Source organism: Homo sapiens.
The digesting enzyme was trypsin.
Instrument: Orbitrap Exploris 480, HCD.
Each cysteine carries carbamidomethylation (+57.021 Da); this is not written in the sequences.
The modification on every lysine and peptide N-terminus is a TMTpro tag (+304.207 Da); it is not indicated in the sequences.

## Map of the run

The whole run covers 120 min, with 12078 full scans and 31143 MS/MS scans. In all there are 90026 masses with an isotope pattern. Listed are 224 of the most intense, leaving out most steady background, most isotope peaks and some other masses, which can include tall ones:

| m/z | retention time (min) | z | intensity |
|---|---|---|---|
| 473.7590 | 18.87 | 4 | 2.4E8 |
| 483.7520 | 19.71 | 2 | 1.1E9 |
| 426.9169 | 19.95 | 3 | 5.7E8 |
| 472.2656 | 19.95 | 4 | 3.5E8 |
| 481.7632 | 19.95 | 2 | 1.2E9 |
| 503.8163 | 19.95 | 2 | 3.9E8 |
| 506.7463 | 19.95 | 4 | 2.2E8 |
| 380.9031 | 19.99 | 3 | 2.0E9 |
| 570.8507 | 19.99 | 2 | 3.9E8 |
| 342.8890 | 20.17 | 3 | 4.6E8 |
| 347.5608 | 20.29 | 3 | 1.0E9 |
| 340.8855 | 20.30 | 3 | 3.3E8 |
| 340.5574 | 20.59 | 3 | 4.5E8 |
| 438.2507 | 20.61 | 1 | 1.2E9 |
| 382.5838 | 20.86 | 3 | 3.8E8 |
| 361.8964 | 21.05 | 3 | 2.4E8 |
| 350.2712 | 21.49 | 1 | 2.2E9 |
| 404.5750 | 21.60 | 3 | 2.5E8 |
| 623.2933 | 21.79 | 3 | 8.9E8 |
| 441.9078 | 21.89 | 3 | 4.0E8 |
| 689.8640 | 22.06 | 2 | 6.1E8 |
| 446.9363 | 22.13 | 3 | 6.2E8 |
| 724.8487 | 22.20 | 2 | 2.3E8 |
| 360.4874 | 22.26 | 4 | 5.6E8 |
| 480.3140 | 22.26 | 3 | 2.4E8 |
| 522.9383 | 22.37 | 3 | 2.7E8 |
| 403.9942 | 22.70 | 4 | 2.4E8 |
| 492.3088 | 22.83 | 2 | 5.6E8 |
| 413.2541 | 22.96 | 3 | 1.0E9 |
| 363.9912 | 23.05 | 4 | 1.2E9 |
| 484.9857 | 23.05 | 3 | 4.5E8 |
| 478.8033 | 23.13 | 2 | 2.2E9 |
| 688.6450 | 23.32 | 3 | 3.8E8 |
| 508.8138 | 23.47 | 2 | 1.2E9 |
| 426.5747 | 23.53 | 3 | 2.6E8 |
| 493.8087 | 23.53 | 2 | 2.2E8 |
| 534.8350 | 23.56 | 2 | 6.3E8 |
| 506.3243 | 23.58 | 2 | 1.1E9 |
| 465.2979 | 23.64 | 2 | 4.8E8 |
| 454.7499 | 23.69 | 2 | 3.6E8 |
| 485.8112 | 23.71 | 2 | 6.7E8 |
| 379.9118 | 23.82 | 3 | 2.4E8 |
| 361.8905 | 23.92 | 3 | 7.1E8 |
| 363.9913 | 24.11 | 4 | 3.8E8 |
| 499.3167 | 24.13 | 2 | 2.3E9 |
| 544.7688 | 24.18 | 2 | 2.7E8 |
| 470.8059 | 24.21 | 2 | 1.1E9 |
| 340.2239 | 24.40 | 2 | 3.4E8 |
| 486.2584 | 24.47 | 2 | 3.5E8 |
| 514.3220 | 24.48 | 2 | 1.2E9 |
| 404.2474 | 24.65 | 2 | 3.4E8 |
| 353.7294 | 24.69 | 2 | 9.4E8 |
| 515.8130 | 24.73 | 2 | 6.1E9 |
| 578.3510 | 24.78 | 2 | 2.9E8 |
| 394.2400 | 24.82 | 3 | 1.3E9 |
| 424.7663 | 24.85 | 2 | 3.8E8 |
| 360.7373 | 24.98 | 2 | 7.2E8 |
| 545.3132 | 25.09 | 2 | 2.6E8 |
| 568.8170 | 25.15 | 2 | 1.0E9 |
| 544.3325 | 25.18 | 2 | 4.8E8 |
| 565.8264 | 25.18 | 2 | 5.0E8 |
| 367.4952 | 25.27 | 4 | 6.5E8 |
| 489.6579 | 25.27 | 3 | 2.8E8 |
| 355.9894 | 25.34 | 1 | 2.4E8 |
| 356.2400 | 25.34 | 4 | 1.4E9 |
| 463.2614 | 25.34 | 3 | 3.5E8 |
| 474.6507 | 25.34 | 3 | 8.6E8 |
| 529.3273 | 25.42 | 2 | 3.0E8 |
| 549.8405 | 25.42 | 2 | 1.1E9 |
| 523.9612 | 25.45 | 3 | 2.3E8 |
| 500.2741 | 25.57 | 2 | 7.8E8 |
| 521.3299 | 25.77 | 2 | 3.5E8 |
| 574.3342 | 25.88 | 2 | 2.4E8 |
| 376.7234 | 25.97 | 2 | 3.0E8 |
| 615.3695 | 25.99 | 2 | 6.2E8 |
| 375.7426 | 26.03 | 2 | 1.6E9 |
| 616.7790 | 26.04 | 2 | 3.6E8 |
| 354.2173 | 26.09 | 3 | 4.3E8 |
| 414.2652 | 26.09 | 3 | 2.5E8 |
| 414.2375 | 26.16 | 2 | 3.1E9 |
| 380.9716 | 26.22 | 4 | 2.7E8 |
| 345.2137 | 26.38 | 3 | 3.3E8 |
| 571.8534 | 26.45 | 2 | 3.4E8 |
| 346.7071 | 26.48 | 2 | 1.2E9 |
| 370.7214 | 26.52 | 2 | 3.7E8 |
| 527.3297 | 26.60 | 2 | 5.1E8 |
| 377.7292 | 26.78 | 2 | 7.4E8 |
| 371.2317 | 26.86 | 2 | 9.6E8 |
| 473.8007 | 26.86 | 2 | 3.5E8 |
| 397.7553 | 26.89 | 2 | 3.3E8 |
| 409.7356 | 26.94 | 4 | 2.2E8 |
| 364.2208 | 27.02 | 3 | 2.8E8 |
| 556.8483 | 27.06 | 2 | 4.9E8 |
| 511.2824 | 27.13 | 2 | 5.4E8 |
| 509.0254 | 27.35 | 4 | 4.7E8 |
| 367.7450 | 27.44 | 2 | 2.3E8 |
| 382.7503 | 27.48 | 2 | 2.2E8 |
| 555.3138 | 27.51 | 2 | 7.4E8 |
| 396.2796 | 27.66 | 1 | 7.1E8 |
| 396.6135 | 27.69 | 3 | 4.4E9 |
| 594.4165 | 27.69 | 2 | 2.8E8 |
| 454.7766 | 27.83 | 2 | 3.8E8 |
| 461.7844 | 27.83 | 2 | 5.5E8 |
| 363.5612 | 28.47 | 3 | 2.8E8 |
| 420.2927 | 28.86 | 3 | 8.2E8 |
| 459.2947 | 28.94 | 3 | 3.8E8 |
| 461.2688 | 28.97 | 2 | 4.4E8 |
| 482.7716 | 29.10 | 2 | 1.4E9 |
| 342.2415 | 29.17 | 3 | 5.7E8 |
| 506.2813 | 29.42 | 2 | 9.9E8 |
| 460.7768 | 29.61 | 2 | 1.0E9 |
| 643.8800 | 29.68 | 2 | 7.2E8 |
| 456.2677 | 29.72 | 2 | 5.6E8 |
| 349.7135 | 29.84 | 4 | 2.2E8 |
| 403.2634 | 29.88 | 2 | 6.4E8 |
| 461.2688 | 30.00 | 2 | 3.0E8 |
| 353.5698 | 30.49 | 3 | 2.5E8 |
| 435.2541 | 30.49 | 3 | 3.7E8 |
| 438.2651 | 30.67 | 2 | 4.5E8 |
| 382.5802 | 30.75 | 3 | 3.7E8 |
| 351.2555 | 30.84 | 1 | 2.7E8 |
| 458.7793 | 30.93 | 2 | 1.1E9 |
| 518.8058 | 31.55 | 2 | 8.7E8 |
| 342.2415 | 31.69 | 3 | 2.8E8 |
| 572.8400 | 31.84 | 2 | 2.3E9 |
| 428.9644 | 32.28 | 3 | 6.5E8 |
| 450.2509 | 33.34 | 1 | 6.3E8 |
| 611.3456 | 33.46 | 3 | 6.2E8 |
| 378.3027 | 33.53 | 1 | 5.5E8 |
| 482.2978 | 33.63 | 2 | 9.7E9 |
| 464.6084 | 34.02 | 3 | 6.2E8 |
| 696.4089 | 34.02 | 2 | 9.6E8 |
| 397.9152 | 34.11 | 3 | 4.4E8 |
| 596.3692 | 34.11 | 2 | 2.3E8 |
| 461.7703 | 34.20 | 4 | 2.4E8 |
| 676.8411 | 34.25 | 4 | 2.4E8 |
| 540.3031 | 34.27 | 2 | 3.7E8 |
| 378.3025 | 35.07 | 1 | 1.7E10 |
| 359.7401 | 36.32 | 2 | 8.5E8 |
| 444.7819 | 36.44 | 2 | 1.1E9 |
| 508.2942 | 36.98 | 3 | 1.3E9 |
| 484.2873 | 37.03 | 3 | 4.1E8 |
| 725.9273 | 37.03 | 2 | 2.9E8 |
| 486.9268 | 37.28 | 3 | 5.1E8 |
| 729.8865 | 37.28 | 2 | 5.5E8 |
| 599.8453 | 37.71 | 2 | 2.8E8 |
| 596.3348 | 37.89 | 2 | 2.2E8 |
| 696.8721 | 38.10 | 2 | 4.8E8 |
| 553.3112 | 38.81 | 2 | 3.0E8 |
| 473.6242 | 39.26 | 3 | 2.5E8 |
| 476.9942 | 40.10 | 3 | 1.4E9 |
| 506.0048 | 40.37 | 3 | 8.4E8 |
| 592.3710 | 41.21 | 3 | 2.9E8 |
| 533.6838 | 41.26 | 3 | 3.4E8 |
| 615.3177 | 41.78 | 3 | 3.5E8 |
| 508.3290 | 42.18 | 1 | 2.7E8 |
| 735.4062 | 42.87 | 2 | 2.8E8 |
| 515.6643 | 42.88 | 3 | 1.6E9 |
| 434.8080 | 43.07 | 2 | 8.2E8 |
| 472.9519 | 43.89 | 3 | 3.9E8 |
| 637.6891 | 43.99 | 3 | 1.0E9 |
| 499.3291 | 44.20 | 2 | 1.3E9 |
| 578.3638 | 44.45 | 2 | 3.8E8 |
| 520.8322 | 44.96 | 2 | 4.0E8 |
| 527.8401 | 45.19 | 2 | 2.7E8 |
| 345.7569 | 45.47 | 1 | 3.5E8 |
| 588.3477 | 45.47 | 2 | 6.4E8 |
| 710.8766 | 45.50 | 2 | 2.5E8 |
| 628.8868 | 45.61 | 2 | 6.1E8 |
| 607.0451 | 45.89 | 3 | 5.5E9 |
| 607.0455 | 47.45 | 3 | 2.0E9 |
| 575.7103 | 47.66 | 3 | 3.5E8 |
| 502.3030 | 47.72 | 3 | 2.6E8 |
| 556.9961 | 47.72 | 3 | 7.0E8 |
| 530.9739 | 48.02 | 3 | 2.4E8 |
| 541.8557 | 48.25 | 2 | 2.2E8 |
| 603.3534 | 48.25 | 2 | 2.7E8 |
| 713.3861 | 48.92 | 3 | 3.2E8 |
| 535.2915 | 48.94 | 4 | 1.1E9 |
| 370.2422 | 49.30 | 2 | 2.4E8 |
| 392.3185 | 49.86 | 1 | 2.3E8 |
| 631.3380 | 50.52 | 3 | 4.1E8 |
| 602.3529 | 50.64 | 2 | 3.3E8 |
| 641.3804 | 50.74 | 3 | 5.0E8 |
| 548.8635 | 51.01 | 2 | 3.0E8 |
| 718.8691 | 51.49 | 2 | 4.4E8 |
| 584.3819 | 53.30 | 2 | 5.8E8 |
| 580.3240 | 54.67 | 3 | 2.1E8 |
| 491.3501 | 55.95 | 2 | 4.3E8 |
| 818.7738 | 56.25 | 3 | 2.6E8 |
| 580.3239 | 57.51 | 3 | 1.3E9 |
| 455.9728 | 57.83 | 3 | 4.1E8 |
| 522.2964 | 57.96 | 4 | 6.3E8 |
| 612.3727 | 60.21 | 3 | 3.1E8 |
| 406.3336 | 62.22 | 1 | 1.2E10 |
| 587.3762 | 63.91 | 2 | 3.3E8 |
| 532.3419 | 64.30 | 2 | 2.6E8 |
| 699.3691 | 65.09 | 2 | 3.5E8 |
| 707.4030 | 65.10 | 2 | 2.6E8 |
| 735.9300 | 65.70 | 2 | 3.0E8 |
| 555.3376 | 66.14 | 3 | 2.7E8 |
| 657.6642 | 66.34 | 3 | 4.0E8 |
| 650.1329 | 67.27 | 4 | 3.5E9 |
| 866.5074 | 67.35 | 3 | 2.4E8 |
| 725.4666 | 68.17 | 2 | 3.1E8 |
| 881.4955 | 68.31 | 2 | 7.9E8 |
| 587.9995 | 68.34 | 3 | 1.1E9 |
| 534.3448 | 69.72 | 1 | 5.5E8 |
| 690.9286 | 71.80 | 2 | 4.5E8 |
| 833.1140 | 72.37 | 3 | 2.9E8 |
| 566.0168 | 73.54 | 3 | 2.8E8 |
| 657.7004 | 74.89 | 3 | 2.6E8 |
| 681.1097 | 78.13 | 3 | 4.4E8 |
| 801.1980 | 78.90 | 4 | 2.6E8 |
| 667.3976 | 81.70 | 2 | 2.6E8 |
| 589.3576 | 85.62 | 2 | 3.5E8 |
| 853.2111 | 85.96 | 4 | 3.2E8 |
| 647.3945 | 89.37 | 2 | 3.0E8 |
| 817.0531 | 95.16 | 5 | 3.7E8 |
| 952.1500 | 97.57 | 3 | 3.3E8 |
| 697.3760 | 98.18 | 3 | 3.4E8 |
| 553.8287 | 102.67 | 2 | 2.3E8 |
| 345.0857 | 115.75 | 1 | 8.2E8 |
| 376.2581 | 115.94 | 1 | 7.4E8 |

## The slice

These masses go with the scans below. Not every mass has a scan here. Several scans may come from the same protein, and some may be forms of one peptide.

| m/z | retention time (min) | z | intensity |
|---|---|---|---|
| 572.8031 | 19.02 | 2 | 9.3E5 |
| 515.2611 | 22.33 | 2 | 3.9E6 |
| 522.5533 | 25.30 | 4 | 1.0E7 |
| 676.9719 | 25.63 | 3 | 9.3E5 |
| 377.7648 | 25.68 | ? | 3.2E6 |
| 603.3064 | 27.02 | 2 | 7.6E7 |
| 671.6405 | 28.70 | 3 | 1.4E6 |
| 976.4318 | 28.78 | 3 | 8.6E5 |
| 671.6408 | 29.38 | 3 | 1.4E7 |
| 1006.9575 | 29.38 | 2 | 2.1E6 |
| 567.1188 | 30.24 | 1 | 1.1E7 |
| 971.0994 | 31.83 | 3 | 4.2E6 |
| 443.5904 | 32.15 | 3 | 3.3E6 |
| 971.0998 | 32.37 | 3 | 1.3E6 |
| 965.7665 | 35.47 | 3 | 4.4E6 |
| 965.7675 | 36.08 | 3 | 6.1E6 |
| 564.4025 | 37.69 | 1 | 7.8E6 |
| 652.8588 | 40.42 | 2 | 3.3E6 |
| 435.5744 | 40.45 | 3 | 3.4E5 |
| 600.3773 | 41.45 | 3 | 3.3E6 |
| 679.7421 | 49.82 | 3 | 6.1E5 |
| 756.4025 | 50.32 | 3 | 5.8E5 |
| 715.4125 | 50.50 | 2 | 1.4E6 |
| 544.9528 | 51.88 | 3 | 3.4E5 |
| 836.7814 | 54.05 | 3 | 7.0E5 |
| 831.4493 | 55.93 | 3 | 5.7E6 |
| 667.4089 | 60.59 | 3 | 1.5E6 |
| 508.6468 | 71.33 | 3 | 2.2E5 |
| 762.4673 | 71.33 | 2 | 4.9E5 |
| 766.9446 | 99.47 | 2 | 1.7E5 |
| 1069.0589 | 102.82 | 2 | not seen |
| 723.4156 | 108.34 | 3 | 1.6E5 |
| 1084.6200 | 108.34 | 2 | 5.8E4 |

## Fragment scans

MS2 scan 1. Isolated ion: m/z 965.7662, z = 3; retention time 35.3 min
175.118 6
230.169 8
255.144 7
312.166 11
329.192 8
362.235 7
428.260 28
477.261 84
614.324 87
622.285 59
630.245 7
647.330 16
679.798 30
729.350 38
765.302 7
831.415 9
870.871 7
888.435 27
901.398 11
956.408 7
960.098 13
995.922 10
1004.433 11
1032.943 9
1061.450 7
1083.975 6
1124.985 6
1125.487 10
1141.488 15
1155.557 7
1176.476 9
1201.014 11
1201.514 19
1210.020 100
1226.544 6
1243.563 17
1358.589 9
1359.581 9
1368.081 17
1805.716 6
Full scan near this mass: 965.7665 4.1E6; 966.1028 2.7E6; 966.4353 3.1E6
Leading candidate: GDP(ox)GPSGPP(ox)GPP(ox)GDDGERGDDGEVGPR
P(correct): 0.65
Not ruled out: other, probability 0.35
Source protein: Collagen alpha-1(V) chain (COL5A1, P20908), if the peptide is right
Ion assignments: 175.118: y1, 255.144: y2-NH3, 312.166: y3-NH3, 329.192: y3, 362.235: b1, 428.260: y4, 477.261: b2, 614.324: y6, 622.285: y12²⁺, 647.330: b4, 679.798: y13²⁺, 729.350: y7, 831.415: b6, 870.871: y17²⁺, 888.435: b7, 901.398: y9, 960.098: parent-NH3³⁺, 995.922: y20-NH3²⁺, 1004.433: y20²⁺, 1032.943: y21²⁺, 1083.975: b20²⁺, 1124.985: y23²⁺, 1125.487: y23²⁺+i, 1141.488: b21²⁺, 1155.557: b10, 1201.014: y25-H2O²⁺, 1201.514: y25-NH3²⁺, 1210.020: y25²⁺, 1226.544: y12-NH3, 1243.563: y12, 1358.589: y13, 1359.581: y13+i

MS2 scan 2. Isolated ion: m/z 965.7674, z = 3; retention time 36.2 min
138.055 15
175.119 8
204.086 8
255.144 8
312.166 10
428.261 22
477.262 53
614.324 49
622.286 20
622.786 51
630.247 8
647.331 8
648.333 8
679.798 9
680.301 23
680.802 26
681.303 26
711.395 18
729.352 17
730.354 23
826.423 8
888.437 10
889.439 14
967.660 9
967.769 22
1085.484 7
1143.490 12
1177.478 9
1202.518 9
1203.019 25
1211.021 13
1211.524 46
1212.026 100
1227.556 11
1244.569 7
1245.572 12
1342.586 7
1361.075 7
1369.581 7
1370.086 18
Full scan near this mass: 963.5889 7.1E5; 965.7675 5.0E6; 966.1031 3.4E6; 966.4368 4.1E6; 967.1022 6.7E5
Leading candidate: GDP(ox)GPSGPP(ox)GPP(ox)GDDGERGDDGEVGPR
P(correct): 0.30
Not ruled out: other, probability 0.70
Source protein: Collagen alpha-1(V) chain (COL5A1, P20908), if the peptide is right
Ion assignments: 175.119: y1, 255.144: y2-NH3, 312.166: y3-NH3, 428.261: y4, 477.262: b2, 614.324: y6, 622.286: y12²⁺, 647.331: b4, 679.798: y13²⁺, 729.352: y7, 888.437: b7

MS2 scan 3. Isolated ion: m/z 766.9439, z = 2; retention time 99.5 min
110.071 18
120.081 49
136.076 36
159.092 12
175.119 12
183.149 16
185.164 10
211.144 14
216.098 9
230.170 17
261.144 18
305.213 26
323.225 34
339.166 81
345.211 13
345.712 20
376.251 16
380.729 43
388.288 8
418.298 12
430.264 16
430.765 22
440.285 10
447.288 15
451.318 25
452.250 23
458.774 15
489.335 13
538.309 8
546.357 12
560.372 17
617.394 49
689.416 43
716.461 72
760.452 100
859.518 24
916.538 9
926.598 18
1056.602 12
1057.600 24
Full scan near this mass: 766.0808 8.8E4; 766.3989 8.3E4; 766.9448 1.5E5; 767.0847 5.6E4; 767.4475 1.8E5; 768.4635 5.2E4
Leading candidate: AALEAVGGTVVLE
P(correct): 0.95
Source protein: Large ribosomal subunit protein bL12m (MRPL12, P52815)
Ion assignments: 216.098: int(GGT), 261.144: y2, 305.213: intact tag, 376.251: b1, 447.288: b2, 560.372: b3, 689.416: b4, 760.452: b5, 859.518: b6, 916.538: b7, 1056.602: b9-H2O

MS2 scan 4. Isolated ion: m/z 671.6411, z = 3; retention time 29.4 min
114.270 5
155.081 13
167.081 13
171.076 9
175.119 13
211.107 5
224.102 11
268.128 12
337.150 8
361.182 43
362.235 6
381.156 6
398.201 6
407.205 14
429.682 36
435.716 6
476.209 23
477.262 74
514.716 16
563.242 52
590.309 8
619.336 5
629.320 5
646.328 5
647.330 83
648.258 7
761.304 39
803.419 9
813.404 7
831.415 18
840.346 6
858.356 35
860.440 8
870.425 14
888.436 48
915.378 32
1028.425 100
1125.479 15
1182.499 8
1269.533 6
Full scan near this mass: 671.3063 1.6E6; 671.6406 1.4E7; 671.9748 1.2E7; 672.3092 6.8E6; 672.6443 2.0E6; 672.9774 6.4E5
Leading candidate: GDP(ox)GPSGPP(ox)GPP(ox)GDDGER
P(correct): 0.90
Source protein: Collagen alpha-1(V) chain (COL5A1, P20908)
Ion assignments: 155.081: int(GP), 171.076: int(P(ox)G), 175.119: y1, 211.107: int(PP(ox)), 268.128: int(P(ox)GP), 361.182: y3, 362.235: b1, 381.156: y7²⁺, 429.682: y8²⁺, 476.209: y4, 477.262: b2, 514.716: y10²⁺, 563.242: y11²⁺, 590.309: b3, 619.336: a4, 629.320: b4-H2O, 647.330: b4, 648.258: y6, 761.304: y7, 803.419: a6, 813.404: b6-H2O, 831.415: b6, 840.346: y8-H2O, 858.356: y8, 860.440: a7, 870.425: b7-H2O, 888.436: b7, 915.378: y9, 1028.425: y10, 1125.479: y11, 1182.499: y12, 1269.533: y13

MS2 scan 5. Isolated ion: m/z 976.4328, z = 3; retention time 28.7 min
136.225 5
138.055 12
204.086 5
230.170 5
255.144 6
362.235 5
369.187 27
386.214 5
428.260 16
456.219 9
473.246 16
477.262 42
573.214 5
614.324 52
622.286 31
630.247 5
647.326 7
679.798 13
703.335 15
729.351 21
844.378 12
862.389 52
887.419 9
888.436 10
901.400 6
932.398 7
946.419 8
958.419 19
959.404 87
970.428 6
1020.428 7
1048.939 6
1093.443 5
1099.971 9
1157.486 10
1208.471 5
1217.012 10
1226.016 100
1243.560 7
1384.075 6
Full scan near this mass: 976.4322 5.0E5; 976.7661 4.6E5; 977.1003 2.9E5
Leading candidate: GDP(ox)GPSGP(ox)P(ox)GP(ox)P(ox)GDDGERGDDGEVGPR
P(correct): 0.40
Not ruled out: other, probability 0.60
Source protein: Collagen alpha-1(V) chain (COL5A1, P20908), if the peptide is right
Ion assignments: 255.144: y2-NH3, 362.235: b1, 428.260: y4, 477.262: b2, 614.324: y6, 622.286: y12²⁺, 647.326: b4, 679.798: y13²⁺, 729.351: y7, 844.378: y8, 888.436: b7, 901.400: y9, 970.428: parent-H2O³⁺, 1020.428: y20²⁺, 1048.939: y21²⁺, 1099.971: b20²⁺, 1157.486: b21²⁺, 1217.012: y25-H2O²⁺, 1226.016: y25²⁺, 1243.560: y12

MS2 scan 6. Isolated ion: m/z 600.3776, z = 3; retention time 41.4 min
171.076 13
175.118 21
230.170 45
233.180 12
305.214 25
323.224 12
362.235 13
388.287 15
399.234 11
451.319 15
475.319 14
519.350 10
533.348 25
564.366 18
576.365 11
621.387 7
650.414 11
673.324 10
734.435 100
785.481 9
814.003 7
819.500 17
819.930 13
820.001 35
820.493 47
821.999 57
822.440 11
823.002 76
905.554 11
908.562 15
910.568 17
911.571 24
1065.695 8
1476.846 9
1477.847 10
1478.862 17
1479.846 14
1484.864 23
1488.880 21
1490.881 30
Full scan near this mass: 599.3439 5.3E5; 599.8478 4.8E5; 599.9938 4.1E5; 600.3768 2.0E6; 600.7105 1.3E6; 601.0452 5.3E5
Leading candidate: GITGKP(ox)GP(ox)K
P(correct): 0.90
Source protein: Collagen alpha-1(V) chain (COL5A1, P20908)
Ion assignments: 305.214: intact tag, 362.235: b1, 451.319: y1, 475.319: b2, 533.348: b5²⁺, 564.366: y2, 576.365: b3, 621.387: y3, 734.435: y4, 1065.695: b5

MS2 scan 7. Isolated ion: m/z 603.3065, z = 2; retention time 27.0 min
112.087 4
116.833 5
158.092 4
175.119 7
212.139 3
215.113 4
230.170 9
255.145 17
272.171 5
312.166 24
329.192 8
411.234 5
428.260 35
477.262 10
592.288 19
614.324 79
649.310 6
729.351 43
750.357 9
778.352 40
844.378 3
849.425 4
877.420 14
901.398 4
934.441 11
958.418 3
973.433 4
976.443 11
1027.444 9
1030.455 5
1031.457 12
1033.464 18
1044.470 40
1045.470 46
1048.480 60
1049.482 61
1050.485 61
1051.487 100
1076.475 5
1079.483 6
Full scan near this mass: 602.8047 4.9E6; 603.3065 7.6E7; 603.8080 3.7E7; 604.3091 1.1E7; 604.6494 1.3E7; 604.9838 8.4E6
Leading candidate: GDDGEVGPR
P(correct): 0.99
Source protein: Collagen alpha-1(V) chain (COL5A1, P20908)
Ion assignments: 112.087: R-NH3 immonium, 158.092: y1-NH3, 175.119: y1, 255.145: y2-NH3, 272.171: y2, 312.166: y3-NH3, 329.192: y3, 411.234: y4-NH3, 428.260: y4, 477.262: b2, 592.288: b3, 614.324: y6, 649.310: b4, 729.351: y7, 750.357: a5, 778.352: b5, 844.378: y8, 849.425: a6, 877.420: b6, 934.441: b7

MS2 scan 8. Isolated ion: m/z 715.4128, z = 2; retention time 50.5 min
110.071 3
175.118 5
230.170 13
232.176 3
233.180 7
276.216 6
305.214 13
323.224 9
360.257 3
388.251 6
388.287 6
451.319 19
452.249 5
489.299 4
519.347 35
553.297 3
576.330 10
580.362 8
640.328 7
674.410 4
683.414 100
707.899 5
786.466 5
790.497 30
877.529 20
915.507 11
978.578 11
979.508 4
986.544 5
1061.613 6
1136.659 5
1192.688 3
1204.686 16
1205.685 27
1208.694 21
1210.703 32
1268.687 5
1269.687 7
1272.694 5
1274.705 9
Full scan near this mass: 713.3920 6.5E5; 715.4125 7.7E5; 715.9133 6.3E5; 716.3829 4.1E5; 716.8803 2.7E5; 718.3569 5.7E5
Leading candidate: M(ox)TSPLEK
P(correct): 0.99
Source protein: NAD-dependent malic enzyme, mitochondrial (ME2, P23368)
Ion assignments: 305.214: intact tag, 451.319: y1, 452.249: b1, 489.299: b2-CH4SO, 553.297: b2, 576.330: b3-CH4SO, 580.362: y2, 640.328: b3, 683.414: parent-CH4SO²⁺, 786.466: b5-CH4SO, 790.497: y4, 877.529: y5, 915.507: b6-CH4SO, 978.578: y6, 979.508: b6

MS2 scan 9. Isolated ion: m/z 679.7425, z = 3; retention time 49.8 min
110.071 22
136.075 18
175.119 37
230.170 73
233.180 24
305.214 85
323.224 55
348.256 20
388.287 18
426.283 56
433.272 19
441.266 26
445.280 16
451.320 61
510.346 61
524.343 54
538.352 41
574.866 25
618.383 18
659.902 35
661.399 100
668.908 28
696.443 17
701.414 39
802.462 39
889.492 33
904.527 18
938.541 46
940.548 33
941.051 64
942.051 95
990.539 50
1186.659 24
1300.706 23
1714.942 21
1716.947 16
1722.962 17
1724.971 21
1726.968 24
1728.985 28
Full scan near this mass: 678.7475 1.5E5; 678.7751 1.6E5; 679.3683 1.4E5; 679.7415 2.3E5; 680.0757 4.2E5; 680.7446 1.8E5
Leading candidate: KNPVTSTYSK
P(correct): 0.99
Source protein: 5'-AMP-activated protein kinase catalytic subunit alpha-1 (PRKAA1, Q13131)
Ion assignments: 136.075: Y immonium, 305.214: intact tag, 426.283: b2²⁺, 451.320: y1, 524.343: b4²⁺, 538.352: y2, 574.866: b5²⁺, 618.383: b6²⁺, 659.902: b7-H2O²⁺, 668.908: b7²⁺, 701.414: y3, 802.462: y4, 889.492: y5, 990.539: y6, 1186.659: y8, 1300.706: y9

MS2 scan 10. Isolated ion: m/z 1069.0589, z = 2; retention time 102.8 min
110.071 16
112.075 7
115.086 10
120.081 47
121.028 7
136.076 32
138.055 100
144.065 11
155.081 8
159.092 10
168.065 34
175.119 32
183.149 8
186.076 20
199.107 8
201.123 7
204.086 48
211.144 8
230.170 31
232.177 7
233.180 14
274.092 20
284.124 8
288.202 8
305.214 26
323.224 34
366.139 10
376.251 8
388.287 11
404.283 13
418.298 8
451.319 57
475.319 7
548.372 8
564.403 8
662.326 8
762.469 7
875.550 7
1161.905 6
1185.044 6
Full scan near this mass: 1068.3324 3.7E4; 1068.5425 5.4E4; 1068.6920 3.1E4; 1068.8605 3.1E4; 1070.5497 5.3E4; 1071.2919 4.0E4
Leading candidate: unidentified

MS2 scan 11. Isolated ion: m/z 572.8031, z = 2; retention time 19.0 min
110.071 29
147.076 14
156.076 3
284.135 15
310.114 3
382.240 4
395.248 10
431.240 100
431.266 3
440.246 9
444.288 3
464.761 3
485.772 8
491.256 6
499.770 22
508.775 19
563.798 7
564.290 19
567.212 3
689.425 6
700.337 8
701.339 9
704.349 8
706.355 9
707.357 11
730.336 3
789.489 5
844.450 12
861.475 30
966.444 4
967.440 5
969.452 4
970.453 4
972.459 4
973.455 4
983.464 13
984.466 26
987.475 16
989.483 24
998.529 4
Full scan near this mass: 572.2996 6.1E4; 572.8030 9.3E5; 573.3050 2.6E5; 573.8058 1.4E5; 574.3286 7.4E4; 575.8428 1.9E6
Leading candidate: RVEGDHQ
P(correct): 0.75
Not ruled out: other, probability 0.25
Source protein: Tropomodulin-3 (TMOD3, Q9NYL9), if the peptide is right
Ion assignments: 110.071: H immonium, 147.076: y1, 284.135: y2, 310.114: int(GDH), 431.240: b5²⁺, 491.256: b6-NH3²⁺, 499.770: b6²⁺, 563.798: parent-H2O²⁺, 564.290: parent-NH3²⁺, 567.212: y5-H2O, 689.425: b3, 844.450: b5-NH3, 861.475: b5, 998.529: b6

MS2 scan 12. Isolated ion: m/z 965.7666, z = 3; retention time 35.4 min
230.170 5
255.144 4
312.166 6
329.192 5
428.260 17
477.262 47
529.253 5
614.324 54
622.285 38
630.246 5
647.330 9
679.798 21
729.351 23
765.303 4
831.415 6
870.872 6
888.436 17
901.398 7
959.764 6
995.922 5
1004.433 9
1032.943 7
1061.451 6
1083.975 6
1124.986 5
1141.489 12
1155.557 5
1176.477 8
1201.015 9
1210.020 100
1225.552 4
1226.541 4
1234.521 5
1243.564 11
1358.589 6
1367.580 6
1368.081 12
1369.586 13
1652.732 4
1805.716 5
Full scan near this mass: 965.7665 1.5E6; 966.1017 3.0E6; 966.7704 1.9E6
Against scan 4, this peptide measures about 882.38 Da heavier. Recurring here: scan 4's b2, b4, b6 and b7. Moved by the same mass, divided by the ion's charge: scan 4's y3 to 1243.564 (y12 here), y4 to 1358.589 (y13 here), y8²⁺ to 870.872 (y17²⁺ here), y11²⁺ to 1004.433 (y20²⁺ here).
Leading candidate: GDP(ox)GPSGPP(ox)GPP(ox)GDDGERGDDGEVGPR
P(correct): 0.65
Not ruled out: other, probability 0.35
Source protein: Collagen alpha-1(V) chain (COL5A1, P20908), if the peptide is right
Ion assignments: 255.144: y2-NH3, 312.166: y3-NH3, 329.192: y3, 428.260: y4, 477.262: b2, 529.253: y10²⁺, 614.324: y6, 622.285: y12²⁺, 647.330: b4, 679.798: y13²⁺, 729.351: y7, 831.415: b6, 870.872: y17²⁺, 888.436: b7, 901.398: y9, 959.764: parent-H2O³⁺, 995.922: y20-NH3²⁺, 1004.433: y20²⁺, 1032.943: y21²⁺, 1083.975: b20²⁺, 1124.986: y23²⁺, 1141.489: b21²⁺, 1155.557: b10, 1201.015: y25-H2O²⁺, 1210.020: y25²⁺, 1225.552: y12-H2O, 1226.541: y12-NH3, 1234.521: b23²⁺, 1243.564: y12, 1358.589: y13, 1652.732: b15

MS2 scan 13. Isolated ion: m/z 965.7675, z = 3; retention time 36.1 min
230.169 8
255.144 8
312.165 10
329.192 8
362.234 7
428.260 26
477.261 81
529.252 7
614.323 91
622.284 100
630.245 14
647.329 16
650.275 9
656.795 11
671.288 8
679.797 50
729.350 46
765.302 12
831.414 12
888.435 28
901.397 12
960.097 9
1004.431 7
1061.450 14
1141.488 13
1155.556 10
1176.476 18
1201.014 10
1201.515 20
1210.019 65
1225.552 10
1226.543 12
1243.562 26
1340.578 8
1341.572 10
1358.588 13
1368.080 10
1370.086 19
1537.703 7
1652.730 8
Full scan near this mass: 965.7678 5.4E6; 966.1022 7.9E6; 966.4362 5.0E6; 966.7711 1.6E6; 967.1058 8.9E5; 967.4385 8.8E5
Relative to scan 4, the neutral mass is about 882.38 Da heavier. Shared peaks include that scan's b1, b2, b4, b6 and b7. Moved by the same mass, divided by the ion's charge: scan 4's y3 to 1243.562 (y12 here), y4 to 1358.588 (y13 here), y11²⁺ to 1004.431 (y20²⁺ here).
Leading candidate: GDP(ox)GPSGPP(ox)GPP(ox)GDDGERGDDGEVGPR
P(correct): 0.65
Not ruled out: other, probability 0.35
Source protein: Collagen alpha-1(V) chain (COL5A1, P20908), if the peptide is right
Ion assignments: 255.144: y2-NH3, 312.165: y3-NH3, 329.192: y3, 362.234: b1, 428.260: y4, 477.261: b2, 529.252: y10²⁺, 614.323: y6, 622.284: y12²⁺, 647.329: b4, 671.288: y13-NH3²⁺, 679.797: y13²⁺, 729.350: y7, 831.414: b6, 888.435: b7, 901.397: y9, 960.097: parent-NH3³⁺, 1004.431: y20²⁺, 1141.488: b21²⁺, 1155.556: b10, 1201.014: y25-H2O²⁺, 1201.515: y25-NH3²⁺, 1210.019: y25²⁺, 1225.552: y12-H2O, 1226.543: y12-NH3, 1243.562: y12, 1340.578: y13-H2O, 1341.572: y13-NH3, 1358.588: y13, 1537.703: b14, 1652.730: b15

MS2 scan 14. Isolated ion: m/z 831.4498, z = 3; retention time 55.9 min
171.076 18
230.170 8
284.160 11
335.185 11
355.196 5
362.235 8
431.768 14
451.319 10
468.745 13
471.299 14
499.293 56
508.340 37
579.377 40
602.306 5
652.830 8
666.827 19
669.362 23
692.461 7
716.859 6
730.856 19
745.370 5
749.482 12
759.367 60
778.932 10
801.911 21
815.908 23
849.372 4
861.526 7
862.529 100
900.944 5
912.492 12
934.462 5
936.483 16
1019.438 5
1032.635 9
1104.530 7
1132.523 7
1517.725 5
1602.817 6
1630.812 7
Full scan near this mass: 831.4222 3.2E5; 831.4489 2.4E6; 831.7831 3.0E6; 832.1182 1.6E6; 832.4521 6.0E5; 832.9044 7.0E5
Leading candidate: GHP(ox)GPP(ox)GPP(ox)GEQGLP(ox)GLAGK
P(correct): 0.65
Not ruled out: other, probability 0.35
Source protein: Collagen alpha-1(V) chain (COL5A1, P20908), if the peptide is right
Ion assignments: 171.076: int(P(ox)G), 284.160: int(GLP(ox)), 335.185: b4²⁺, 355.196: int(P(ox)GLA), 362.235: b1, 431.768: y6²⁺, 451.319: y1, 468.745: b7²⁺, 471.299: a2, 499.293: b2, 508.340: y2, 579.377: y3, 602.306: b10²⁺, 666.827: b11²⁺, 669.362: b4, 692.461: y4, 730.856: b12²⁺, 749.482: y5, 759.367: b13²⁺, 778.932: y13²⁺, 815.908: b14²⁺, 862.529: y6, 900.944: b16²⁺, 912.492: y16²⁺, 936.483: b7, 1032.635: y8, 1517.725: b13, 1602.817: a14, 1630.812: b14

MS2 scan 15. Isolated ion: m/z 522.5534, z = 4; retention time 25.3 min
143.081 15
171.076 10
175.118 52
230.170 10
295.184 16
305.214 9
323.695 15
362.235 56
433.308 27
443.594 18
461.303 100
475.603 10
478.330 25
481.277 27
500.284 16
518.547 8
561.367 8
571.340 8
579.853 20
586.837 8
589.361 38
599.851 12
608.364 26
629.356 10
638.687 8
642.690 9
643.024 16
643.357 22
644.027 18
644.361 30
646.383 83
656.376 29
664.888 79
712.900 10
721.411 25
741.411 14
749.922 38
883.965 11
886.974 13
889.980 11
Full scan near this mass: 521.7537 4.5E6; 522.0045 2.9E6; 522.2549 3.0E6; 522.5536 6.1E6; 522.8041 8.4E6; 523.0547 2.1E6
Leading candidate: GVQGP(ox)P(ox)GPAGKP(ox)GRR
P(correct): 0.70
Not ruled out: other, probability 0.30
Source protein: Collagen alpha-1(V) chain (COL5A1, P20908), if the peptide is right
Ion assignments: 143.081: int(GP(ox)-CO), 171.076: int(GP(ox)), 175.118: y1, 305.214: intact tag, 362.235: b1, 433.308: a2, 443.594: y10³⁺, 461.303: b2, 481.277: y11³⁺, 500.284: y12³⁺, 561.367: a3, 571.340: y8-NH3²⁺, 579.853: y8²⁺, 589.361: b3, 599.851: y9-NH3²⁺, 608.364: y9²⁺, 629.356: b4-NH3, 646.383: b4, 656.376: y10-NH3²⁺, 664.888: y10²⁺, 712.900: y11-NH3²⁺, 721.411: y11²⁺, 749.922: y12²⁺

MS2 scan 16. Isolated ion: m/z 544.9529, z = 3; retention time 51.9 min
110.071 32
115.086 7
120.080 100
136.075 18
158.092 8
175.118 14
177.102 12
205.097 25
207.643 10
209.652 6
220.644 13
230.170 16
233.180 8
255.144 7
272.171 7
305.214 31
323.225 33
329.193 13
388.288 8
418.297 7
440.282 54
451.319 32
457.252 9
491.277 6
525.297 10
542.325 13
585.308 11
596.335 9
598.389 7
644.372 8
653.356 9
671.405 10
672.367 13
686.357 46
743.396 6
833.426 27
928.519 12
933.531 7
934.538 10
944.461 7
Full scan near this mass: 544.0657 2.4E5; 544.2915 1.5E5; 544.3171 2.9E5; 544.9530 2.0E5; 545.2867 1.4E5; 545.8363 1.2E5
Leading candidate: FGYQFTQQGPR
P(correct): 0.99
Source protein: Tropomodulin-3 (TMOD3, Q9NYL9)
Ion assignments: 120.080: F immonium, 136.075: Y immonium, 158.092: y1-NH3, 175.118: y1, 255.144: y2-NH3, 272.171: y2, 305.214: intact tag, 329.193: y3, 457.252: y4, 585.308: y5, 644.372: a3, 672.367: b3, 686.357: y6, 833.426: y7, 944.461: y8-NH3

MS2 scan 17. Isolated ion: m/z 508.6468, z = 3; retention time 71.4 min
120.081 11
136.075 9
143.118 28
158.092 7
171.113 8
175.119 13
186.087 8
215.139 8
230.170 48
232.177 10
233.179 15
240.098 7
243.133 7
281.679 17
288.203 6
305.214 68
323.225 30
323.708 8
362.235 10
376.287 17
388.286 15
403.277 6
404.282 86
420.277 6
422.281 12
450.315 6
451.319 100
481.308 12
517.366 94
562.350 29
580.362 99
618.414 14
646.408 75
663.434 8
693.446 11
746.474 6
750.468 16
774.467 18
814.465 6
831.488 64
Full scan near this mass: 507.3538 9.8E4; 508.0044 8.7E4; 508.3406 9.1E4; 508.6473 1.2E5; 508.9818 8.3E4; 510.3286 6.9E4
Leading candidate: VLEQGLEK
P(correct): 0.99
Source protein: Olfactomedin-like protein 1 (OLFML1, Q6UWY5)
Ion assignments: 143.118: int(GL-CO), 158.092: int(QG-CO), 171.113: int(GL), 186.087: int(QG), 215.139: int(LE-CO), 243.133: int(LE), 281.679: y2-H2O²⁺, 305.214: intact tag, 376.287: a1, 404.282: b1, 451.319: y1, 517.366: b2, 562.350: y2-H2O, 580.362: y2, 618.414: a3, 646.408: b3, 693.446: y3, 746.474: a4, 750.468: y4, 774.467: b4, 814.465: b5-NH3, 831.488: b5

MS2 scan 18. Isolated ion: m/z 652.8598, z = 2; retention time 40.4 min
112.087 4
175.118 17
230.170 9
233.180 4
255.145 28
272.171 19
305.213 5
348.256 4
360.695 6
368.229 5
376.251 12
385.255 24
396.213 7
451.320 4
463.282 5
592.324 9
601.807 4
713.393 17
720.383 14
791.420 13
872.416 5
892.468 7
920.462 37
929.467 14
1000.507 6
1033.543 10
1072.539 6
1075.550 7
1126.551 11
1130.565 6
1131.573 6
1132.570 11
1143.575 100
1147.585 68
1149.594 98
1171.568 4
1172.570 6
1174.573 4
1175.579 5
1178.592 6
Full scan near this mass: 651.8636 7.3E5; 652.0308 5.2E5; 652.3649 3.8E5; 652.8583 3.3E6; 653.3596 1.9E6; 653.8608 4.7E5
Leading candidate: ASEQAELPR
P(correct): 0.99
Source protein: Out at first protein homolog (OAF, Q86UD1)
Ion assignments: 112.087: R-NH3 immonium, 175.118: y1, 255.145: y2-NH3, 272.171: y2, 305.213: intact tag, 348.256: a1, 368.229: y3-NH3, 376.251: b1, 385.255: y3, 463.282: b2, 592.324: b3, 713.393: y6, 720.383: b4, 791.420: b5, 892.468: a6, 920.462: b6, 929.467: y8, 1033.543: b7

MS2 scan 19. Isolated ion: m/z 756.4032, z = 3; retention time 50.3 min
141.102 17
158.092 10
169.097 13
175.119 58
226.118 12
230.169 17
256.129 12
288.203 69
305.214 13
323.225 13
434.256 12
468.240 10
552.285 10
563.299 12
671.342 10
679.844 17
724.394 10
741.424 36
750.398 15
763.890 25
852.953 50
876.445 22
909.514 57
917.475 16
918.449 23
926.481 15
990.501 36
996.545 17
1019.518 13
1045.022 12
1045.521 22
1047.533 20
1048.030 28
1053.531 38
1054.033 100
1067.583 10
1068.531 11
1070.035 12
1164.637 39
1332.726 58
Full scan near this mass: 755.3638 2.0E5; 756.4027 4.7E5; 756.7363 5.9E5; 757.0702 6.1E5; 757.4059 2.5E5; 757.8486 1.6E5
Leading candidate: EESREPAPASPAPAGVEIR
P(correct): 0.99
Source protein: Isoform LCRMP-4 of Dihydropyrimidinase-related protein 3 (DPYSL3, Q14195-2)
Ion assignments: 141.102: int(PA-CO), 158.092: y1-NH3, 169.097: int(PA), 175.119: y1, 226.118: int(PAG), 256.129: int(PAS), 288.203: y2, 305.214: intact tag, 434.256: b1, 468.240: b5²⁺, 552.285: b7²⁺, 563.299: b2, 679.844: b10²⁺, 724.394: y7-NH3, 741.424: y7, 750.398: parent-H2O³⁺, 763.890: b12²⁺, 852.953: y17²⁺, 876.445: b15²⁺, 909.514: y9, 917.475: y18²⁺, 918.449: b5-NH3, 990.501: b17²⁺, 996.545: y10, 1067.583: y11, 1164.637: y12, 1332.726: y14

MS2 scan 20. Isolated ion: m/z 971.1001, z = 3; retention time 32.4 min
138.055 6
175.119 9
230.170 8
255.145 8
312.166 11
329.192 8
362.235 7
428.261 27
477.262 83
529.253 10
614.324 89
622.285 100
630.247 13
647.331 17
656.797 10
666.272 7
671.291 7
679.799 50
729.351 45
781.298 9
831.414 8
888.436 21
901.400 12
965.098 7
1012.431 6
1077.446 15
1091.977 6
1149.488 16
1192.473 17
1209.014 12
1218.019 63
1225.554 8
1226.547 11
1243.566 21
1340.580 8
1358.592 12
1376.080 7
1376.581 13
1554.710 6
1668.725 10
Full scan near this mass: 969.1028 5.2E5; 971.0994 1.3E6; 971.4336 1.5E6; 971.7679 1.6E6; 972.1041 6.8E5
Leading candidate: GDP(ox)GPSGP(ox)P(ox)GPP(ox)GDDGERGDDGEVGPR
P(correct): 0.35
Not ruled out: GDP(ox)GPSGPP(ox)GP(ox)P(ox)GDDGERGDDGEVGPR, probability 0.35; other, probability 0.30
Source protein: Collagen alpha-1(V) chain (COL5A1, P20908), if the peptide is right
Ion assignments for the first candidate: 175.119: y1, 255.145: y2-NH3, 312.166: y3-NH3, 329.192: y3, 362.235: b1, 428.261: y4, 477.262: b2, 529.253: y10²⁺, 614.324: y6, 622.285: y12²⁺, 647.331: b4, 671.291: y13-NH3²⁺, 679.799: y13²⁺, 729.351: y7, 831.414: b6, 888.436: b7, 901.400: y9, 965.098: parent-H2O³⁺, 1012.431: y20²⁺, 1091.977: b20²⁺, 1149.488: b21²⁺, 1209.014: y25-H2O²⁺, 1218.019: y25²⁺, 1225.554: y12-H2O, 1226.547: y12-NH3, 1243.566: y12, 1340.580: y13-H2O, 1358.592: y13, 1668.725: b15

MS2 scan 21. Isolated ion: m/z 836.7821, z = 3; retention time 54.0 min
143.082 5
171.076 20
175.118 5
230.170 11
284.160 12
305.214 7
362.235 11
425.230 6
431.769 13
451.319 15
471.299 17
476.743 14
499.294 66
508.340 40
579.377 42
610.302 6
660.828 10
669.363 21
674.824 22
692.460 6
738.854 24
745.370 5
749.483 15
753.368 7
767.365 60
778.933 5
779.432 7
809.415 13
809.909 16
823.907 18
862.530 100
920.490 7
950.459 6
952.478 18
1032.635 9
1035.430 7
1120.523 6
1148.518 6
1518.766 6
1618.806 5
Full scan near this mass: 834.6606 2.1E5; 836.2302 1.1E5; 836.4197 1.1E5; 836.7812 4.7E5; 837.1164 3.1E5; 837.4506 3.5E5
Leading candidate: GHP(ox)GP(ox)P(ox)GPP(ox)GEQGLP(ox)GLAGK
P(correct): 0.70
Not ruled out: other, probability 0.30
Source protein: Collagen alpha-1(V) chain (COL5A1, P20908), if the peptide is right
Ion assignments: 143.082: int(P(ox)G-CO), 171.076: int(P(ox)G), 284.160: int(GLP(ox)), 305.214: intact tag, 362.235: b1, 431.769: y6²⁺, 451.319: y1, 471.299: a2, 476.743: b7²⁺, 499.294: b2, 508.340: y2, 579.377: y3, 610.302: b10²⁺, 669.363: b4, 674.824: b11²⁺, 692.460: y4, 738.854: b12²⁺, 749.483: y5, 767.365: b13²⁺, 778.933: y13²⁺, 779.432: y13²⁺+i, 823.907: b14²⁺, 862.530: y6, 920.490: y16²⁺, 952.478: b7, 1032.635: y8

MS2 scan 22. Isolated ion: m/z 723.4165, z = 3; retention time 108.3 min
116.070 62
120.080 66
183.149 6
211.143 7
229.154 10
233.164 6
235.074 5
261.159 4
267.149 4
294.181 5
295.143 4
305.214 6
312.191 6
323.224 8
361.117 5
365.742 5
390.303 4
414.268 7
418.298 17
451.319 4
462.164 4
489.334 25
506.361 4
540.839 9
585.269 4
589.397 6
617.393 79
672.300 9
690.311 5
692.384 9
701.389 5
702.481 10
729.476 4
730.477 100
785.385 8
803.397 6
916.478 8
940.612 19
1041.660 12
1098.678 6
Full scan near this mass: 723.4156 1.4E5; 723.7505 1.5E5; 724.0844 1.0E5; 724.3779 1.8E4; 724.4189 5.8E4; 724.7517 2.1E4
Leading candidate: IAQLPLTGSM(ox)SIIFFLP
P(correct): 0.99
Source protein: Pigment epithelium-derived factor (SERPINF1, P36955)
Ion assignments: 116.070: y1, 120.080: F immonium, 211.143: y2-H2O, 229.154: y2, 233.164: int(IF-CO), 235.074: int(SM(ox)), 261.159: int(IF), 267.149: int(FF-CO), 294.181: int(PLT-H2O), 295.143: int(FF), 305.214: intact tag, 312.191: int(PLT), 390.303: a1, 418.298: b1, 489.334: b2, 589.397: a3, 617.393: b3, 702.481: a4, 730.477: b4, 940.612: b6, 1041.660: b7, 1098.678: b8

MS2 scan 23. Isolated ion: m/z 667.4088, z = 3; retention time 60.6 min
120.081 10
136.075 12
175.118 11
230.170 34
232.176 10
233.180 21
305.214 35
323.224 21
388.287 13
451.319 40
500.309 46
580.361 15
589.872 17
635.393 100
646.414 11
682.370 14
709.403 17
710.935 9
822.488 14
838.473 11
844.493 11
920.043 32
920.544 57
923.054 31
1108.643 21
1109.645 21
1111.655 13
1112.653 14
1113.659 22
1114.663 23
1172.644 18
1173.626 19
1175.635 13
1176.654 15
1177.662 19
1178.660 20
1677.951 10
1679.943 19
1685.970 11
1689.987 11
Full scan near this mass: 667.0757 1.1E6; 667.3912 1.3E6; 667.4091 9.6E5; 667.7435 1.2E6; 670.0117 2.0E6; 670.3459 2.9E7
Leading candidate: KALQEIEEK
P(correct): 0.98
Source protein: Ciliogenesis and planar polarity effector 1 (CPLANE1, Q9H799)
Ion assignments: 305.214: intact tag, 451.319: y1, 580.361: y2, 589.872: b5²⁺, 646.414: b6²⁺, 709.403: y3, 710.935: b7²⁺, 822.488: y4, 1175.635: y7-NH3

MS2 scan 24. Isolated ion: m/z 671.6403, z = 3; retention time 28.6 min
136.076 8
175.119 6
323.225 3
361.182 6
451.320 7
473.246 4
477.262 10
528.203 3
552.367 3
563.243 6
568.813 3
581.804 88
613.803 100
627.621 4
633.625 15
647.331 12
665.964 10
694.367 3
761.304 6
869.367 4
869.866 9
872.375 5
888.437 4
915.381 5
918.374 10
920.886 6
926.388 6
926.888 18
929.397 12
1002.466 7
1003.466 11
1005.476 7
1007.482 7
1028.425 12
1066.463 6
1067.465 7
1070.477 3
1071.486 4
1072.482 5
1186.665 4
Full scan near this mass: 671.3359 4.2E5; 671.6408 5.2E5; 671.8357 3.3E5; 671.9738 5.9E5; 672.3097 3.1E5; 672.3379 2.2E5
Leading candidate: GDP(ox)GPSGPP(ox)GPP(ox)GDDGER
P(correct): 0.40
Not ruled out: other, probability 0.60
Source protein: Collagen alpha-1(V) chain (COL5A1, P20908), if the peptide is right
Ion assignments: 175.119: y1, 361.182: y3, 477.262: b2, 563.243: y11²⁺, 647.331: b4, 665.964: parent-NH3³⁺, 761.304: y7, 888.437: b7, 915.381: y9, 1028.425: y10

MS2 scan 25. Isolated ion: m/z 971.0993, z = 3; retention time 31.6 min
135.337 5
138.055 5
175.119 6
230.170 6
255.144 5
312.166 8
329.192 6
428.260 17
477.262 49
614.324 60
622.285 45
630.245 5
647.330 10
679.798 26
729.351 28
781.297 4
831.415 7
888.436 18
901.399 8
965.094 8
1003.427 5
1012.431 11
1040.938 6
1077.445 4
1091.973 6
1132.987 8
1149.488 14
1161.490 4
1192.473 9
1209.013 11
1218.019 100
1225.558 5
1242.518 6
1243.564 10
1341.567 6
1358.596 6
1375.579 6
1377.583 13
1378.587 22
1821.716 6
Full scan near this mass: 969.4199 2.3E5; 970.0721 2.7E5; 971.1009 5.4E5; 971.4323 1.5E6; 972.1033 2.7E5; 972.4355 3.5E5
Leading candidate: GDP(ox)GPSGPP(ox)GP(ox)P(ox)GDDGERGDDGEVGPR
P(correct): 0.35
Not ruled out: GDP(ox)GPSGP(ox)P(ox)GPP(ox)GDDGERGDDGEVGPR, probability 0.35; other, probability 0.30
Source protein: Collagen alpha-1(V) chain (COL5A1, P20908), if the peptide is right
Ion assignments for the first candidate: 175.119: y1, 255.144: y2-NH3, 312.166: y3-NH3, 329.192: y3, 428.260: y4, 477.262: b2, 614.324: y6, 622.285: y12²⁺, 647.330: b4, 679.798: y13²⁺, 729.351: y7, 831.415: b6, 888.436: b7, 901.399: y9, 965.094: parent-H2O³⁺, 1003.427: y20-H2O²⁺, 1012.431: y20²⁺, 1040.938: y21²⁺, 1091.973: b20²⁺, 1132.987: y23²⁺, 1149.488: b21²⁺, 1161.490: y24²⁺, 1209.013: y25-H2O²⁺, 1218.019: y25²⁺, 1225.558: y12-H2O, 1242.518: b23²⁺, 1243.564: y12, 1341.567: y13-NH3, 1358.596: y13

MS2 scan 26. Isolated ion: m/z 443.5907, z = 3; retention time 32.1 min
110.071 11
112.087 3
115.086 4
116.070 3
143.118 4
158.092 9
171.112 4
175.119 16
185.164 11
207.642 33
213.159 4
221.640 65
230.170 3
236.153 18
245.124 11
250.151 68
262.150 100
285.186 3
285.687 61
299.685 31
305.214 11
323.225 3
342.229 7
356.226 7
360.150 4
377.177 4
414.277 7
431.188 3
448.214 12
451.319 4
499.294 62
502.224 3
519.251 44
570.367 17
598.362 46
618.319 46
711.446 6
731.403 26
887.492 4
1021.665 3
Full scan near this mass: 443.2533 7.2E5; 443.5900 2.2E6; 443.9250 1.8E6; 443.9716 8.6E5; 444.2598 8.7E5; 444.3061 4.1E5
Leading candidate: HGVIVAADSR
P(correct): 0.99
Source protein: Proteasome subunit beta type-5 (PSMB5, P28074)
Ion assignments: 110.071: H immonium, 112.087: R-NH3 immonium, 143.118: int(VA-CO), 158.092: y1-NH3, 171.112: int(VA), 175.119: y1, 185.164: int(VI-CO), 213.159: int(VI), 221.640: b1²⁺, 245.124: y2-NH3, 250.151: b2²⁺, 262.150: y2, 299.685: b3²⁺, 305.214: intact tag, 356.226: b4²⁺, 360.150: y3-NH3, 377.177: y3, 414.277: a1, 431.188: y4-NH3, 448.214: y4, 499.294: b2, 502.224: y5-NH3, 519.251: y5, 570.367: a3, 598.362: b3, 618.319: y6, 711.446: b4, 731.403: y7, 887.492: y9

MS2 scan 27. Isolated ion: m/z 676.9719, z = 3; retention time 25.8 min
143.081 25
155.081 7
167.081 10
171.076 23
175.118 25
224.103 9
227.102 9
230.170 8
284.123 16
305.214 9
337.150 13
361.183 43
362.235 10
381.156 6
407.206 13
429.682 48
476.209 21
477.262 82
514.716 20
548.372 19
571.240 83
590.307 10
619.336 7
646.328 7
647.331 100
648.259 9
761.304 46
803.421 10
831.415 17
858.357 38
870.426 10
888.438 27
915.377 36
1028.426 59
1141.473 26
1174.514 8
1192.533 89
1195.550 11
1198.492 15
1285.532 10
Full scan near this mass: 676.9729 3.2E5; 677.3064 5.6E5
Relative to scan 4, the neutral mass is about 15.99 Da heavier. The peaks in common include that scan's y6, y7, y7²⁺, y8, y8²⁺, y9, y10 and y10²⁺. Shifted by that mass, divided by the ion's charge: that scan's y11 to 1141.473, y11²⁺ to 571.240, y12 to 1198.492, y13 to 1285.532.
Leading candidate: GDP(ox)GPSGP(ox)P(ox)GPP(ox)GDDGER
P(correct): 0.90
Source protein: Collagen alpha-1(V) chain (COL5A1, P20908)
Ion assignments: 143.081: int(P(ox)G-CO), 155.081: int(GP), 171.076: int(P(ox)G), 175.118: y1, 227.102: int(P(ox)P(ox)), 284.123: int(GP(ox)P(ox)), 305.214: intact tag, 361.183: y3, 362.235: b1, 381.156: y7²⁺, 429.682: y8²⁺, 476.209: y4, 477.262: b2, 514.716: y10²⁺, 571.240: y11²⁺, 590.307: b3, 619.336: a4, 647.331: b4, 648.259: y6, 761.304: y7, 803.421: a6, 831.415: b6, 858.357: y8, 870.426: b7-H2O, 888.438: b7, 915.377: y9, 1028.426: y10, 1141.473: y11, 1198.492: y12, 1285.532: y13

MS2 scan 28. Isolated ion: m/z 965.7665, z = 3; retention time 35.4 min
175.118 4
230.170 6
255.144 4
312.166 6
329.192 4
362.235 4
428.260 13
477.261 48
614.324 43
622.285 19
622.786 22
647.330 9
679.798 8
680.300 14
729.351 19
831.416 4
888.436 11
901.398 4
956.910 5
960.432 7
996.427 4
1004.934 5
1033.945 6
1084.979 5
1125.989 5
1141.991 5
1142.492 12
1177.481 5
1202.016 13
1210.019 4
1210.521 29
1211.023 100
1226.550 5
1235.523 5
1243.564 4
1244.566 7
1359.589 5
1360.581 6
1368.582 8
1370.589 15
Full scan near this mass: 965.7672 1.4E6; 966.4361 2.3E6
Against scan 27, this peptide measures about 866.38 Da heavier. Recurring here: scan 27's b1, b2, b4, b6, b7 and y1.
Leading candidate: GDP(ox)GPSGPP(ox)GPP(ox)GDDGERGDDGEVGPR
P(correct): 0.60
Not ruled out: other, probability 0.40
Source protein: Collagen alpha-1(V) chain (COL5A1, P20908), if the peptide is right
Ion assignments: 175.118: y1, 255.144: y2-NH3, 312.166: y3-NH3, 329.192: y3, 362.235: b1, 428.260: y4, 477.261: b2, 614.324: y6, 622.285: y12²⁺, 622.786: y12²⁺+i, 647.330: b4, 679.798: y13²⁺, 729.351: y7, 831.416: b6, 888.436: b7, 901.398: y9, 1210.019: y25²⁺, 1243.564: y12, 1244.566: y12+i

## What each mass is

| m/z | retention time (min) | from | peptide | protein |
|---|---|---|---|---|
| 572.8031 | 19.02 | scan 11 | RVEGDHQ (uncertain) | TMOD3, if the peptide is right |
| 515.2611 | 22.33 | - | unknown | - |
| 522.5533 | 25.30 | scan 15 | GVQGP(ox)P(ox)GPAGKP(ox)GRR (uncertain) | COL5A1, if the peptide is right |
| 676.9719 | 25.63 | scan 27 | GDP(ox)GPSGP(ox)P(ox)GPP(ox)GDDGER | COL5A1 |
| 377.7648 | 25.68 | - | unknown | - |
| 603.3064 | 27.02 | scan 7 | GDDGEVGPR | COL5A1 |
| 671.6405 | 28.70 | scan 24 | GDP(ox)GPSGPP(ox)GPP(ox)GDDGER (only a guess) | COL5A1, if the peptide is right |
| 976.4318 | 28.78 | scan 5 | GDP(ox)GPSGP(ox)P(ox)GP(ox)P(ox)GDDGERGDDGEVGPR (only a guess) | COL5A1, if the peptide is right |
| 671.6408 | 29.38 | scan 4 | GDP(ox)GPSGPP(ox)GPP(ox)GDDGER | COL5A1 |
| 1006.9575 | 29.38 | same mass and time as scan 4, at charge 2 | GDP(ox)GPSGPP(ox)GPP(ox)GDDGER | COL5A1 |
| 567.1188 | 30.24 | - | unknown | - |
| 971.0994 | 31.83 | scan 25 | GDP(ox)GPSGPP(ox)GP(ox)P(ox)GDDGERGDDGEVGPR (only a guess) | COL5A1, if the peptide is right |
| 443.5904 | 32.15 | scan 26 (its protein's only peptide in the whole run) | HGVIVAADSR | PSMB5 (rests on one peptide) |
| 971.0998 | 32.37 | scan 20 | GDP(ox)GPSGP(ox)P(ox)GPP(ox)GDDGERGDDGEVGPR (only a guess) | COL5A1, if the peptide is right |
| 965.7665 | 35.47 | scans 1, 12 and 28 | GDP(ox)GPSGPP(ox)GPP(ox)GDDGERGDDGEVGPR (uncertain) | COL5A1, if the peptide is right |
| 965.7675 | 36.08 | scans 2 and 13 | GDP(ox)GPSGPP(ox)GPP(ox)GDDGERGDDGEVGPR (uncertain) | COL5A1, if the peptide is right |
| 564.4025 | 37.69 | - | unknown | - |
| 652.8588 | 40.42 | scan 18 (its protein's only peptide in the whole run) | ASEQAELPR | OAF (rests on one peptide) |
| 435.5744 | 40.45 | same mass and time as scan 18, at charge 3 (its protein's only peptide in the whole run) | ASEQAELPR | OAF (rests on one peptide) |
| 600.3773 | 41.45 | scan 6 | GITGKP(ox)GP(ox)K | COL5A1 |
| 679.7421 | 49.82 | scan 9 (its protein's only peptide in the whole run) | KNPVTSTYSK | PRKAA1 (rests on one peptide) |
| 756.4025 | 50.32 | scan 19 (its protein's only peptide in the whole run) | EESREPAPASPAPAGVEIR | DPYSL3 (rests on one peptide) |
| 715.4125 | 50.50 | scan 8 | M(ox)TSPLEK | ME2 |
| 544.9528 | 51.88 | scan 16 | FGYQFTQQGPR | TMOD3 |
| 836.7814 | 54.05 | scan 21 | GHP(ox)GP(ox)P(ox)GPP(ox)GEQGLP(ox)GLAGK (uncertain) | COL5A1, if the peptide is right |
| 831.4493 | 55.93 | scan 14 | GHP(ox)GPP(ox)GPP(ox)GEQGLP(ox)GLAGK (uncertain) | COL5A1, if the peptide is right |
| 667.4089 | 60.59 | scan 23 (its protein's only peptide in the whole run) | KALQEIEEK | CPLANE1 (rests on one peptide) |
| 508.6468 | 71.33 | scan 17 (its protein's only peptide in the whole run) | VLEQGLEK | OLFML1 (rests on one peptide) |
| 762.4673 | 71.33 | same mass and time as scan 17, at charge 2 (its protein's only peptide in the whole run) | VLEQGLEK | OLFML1 (rests on one peptide) |
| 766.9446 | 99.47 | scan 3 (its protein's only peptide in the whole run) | AALEAVGGTVVLE | MRPL12 (rests on one peptide) |
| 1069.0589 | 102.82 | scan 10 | unknown | - |
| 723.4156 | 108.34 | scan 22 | IAQLPLTGSM(ox)SIIFFLP | SERPINF1 |
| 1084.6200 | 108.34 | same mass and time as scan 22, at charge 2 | IAQLPLTGSM(ox)SIIFFLP | SERPINF1 |

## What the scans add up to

- Scans 4, 6, 7 and 27: 3 peptides of Collagen alpha-1(V) chain (COL5A1, P20908). These scans cover residues 646-672 and 925-933 of its 1838 residues. Scans 1, 2, 5, 12, 13, 14, 15, 20, 21, 24, 25 and 28 may belong here too.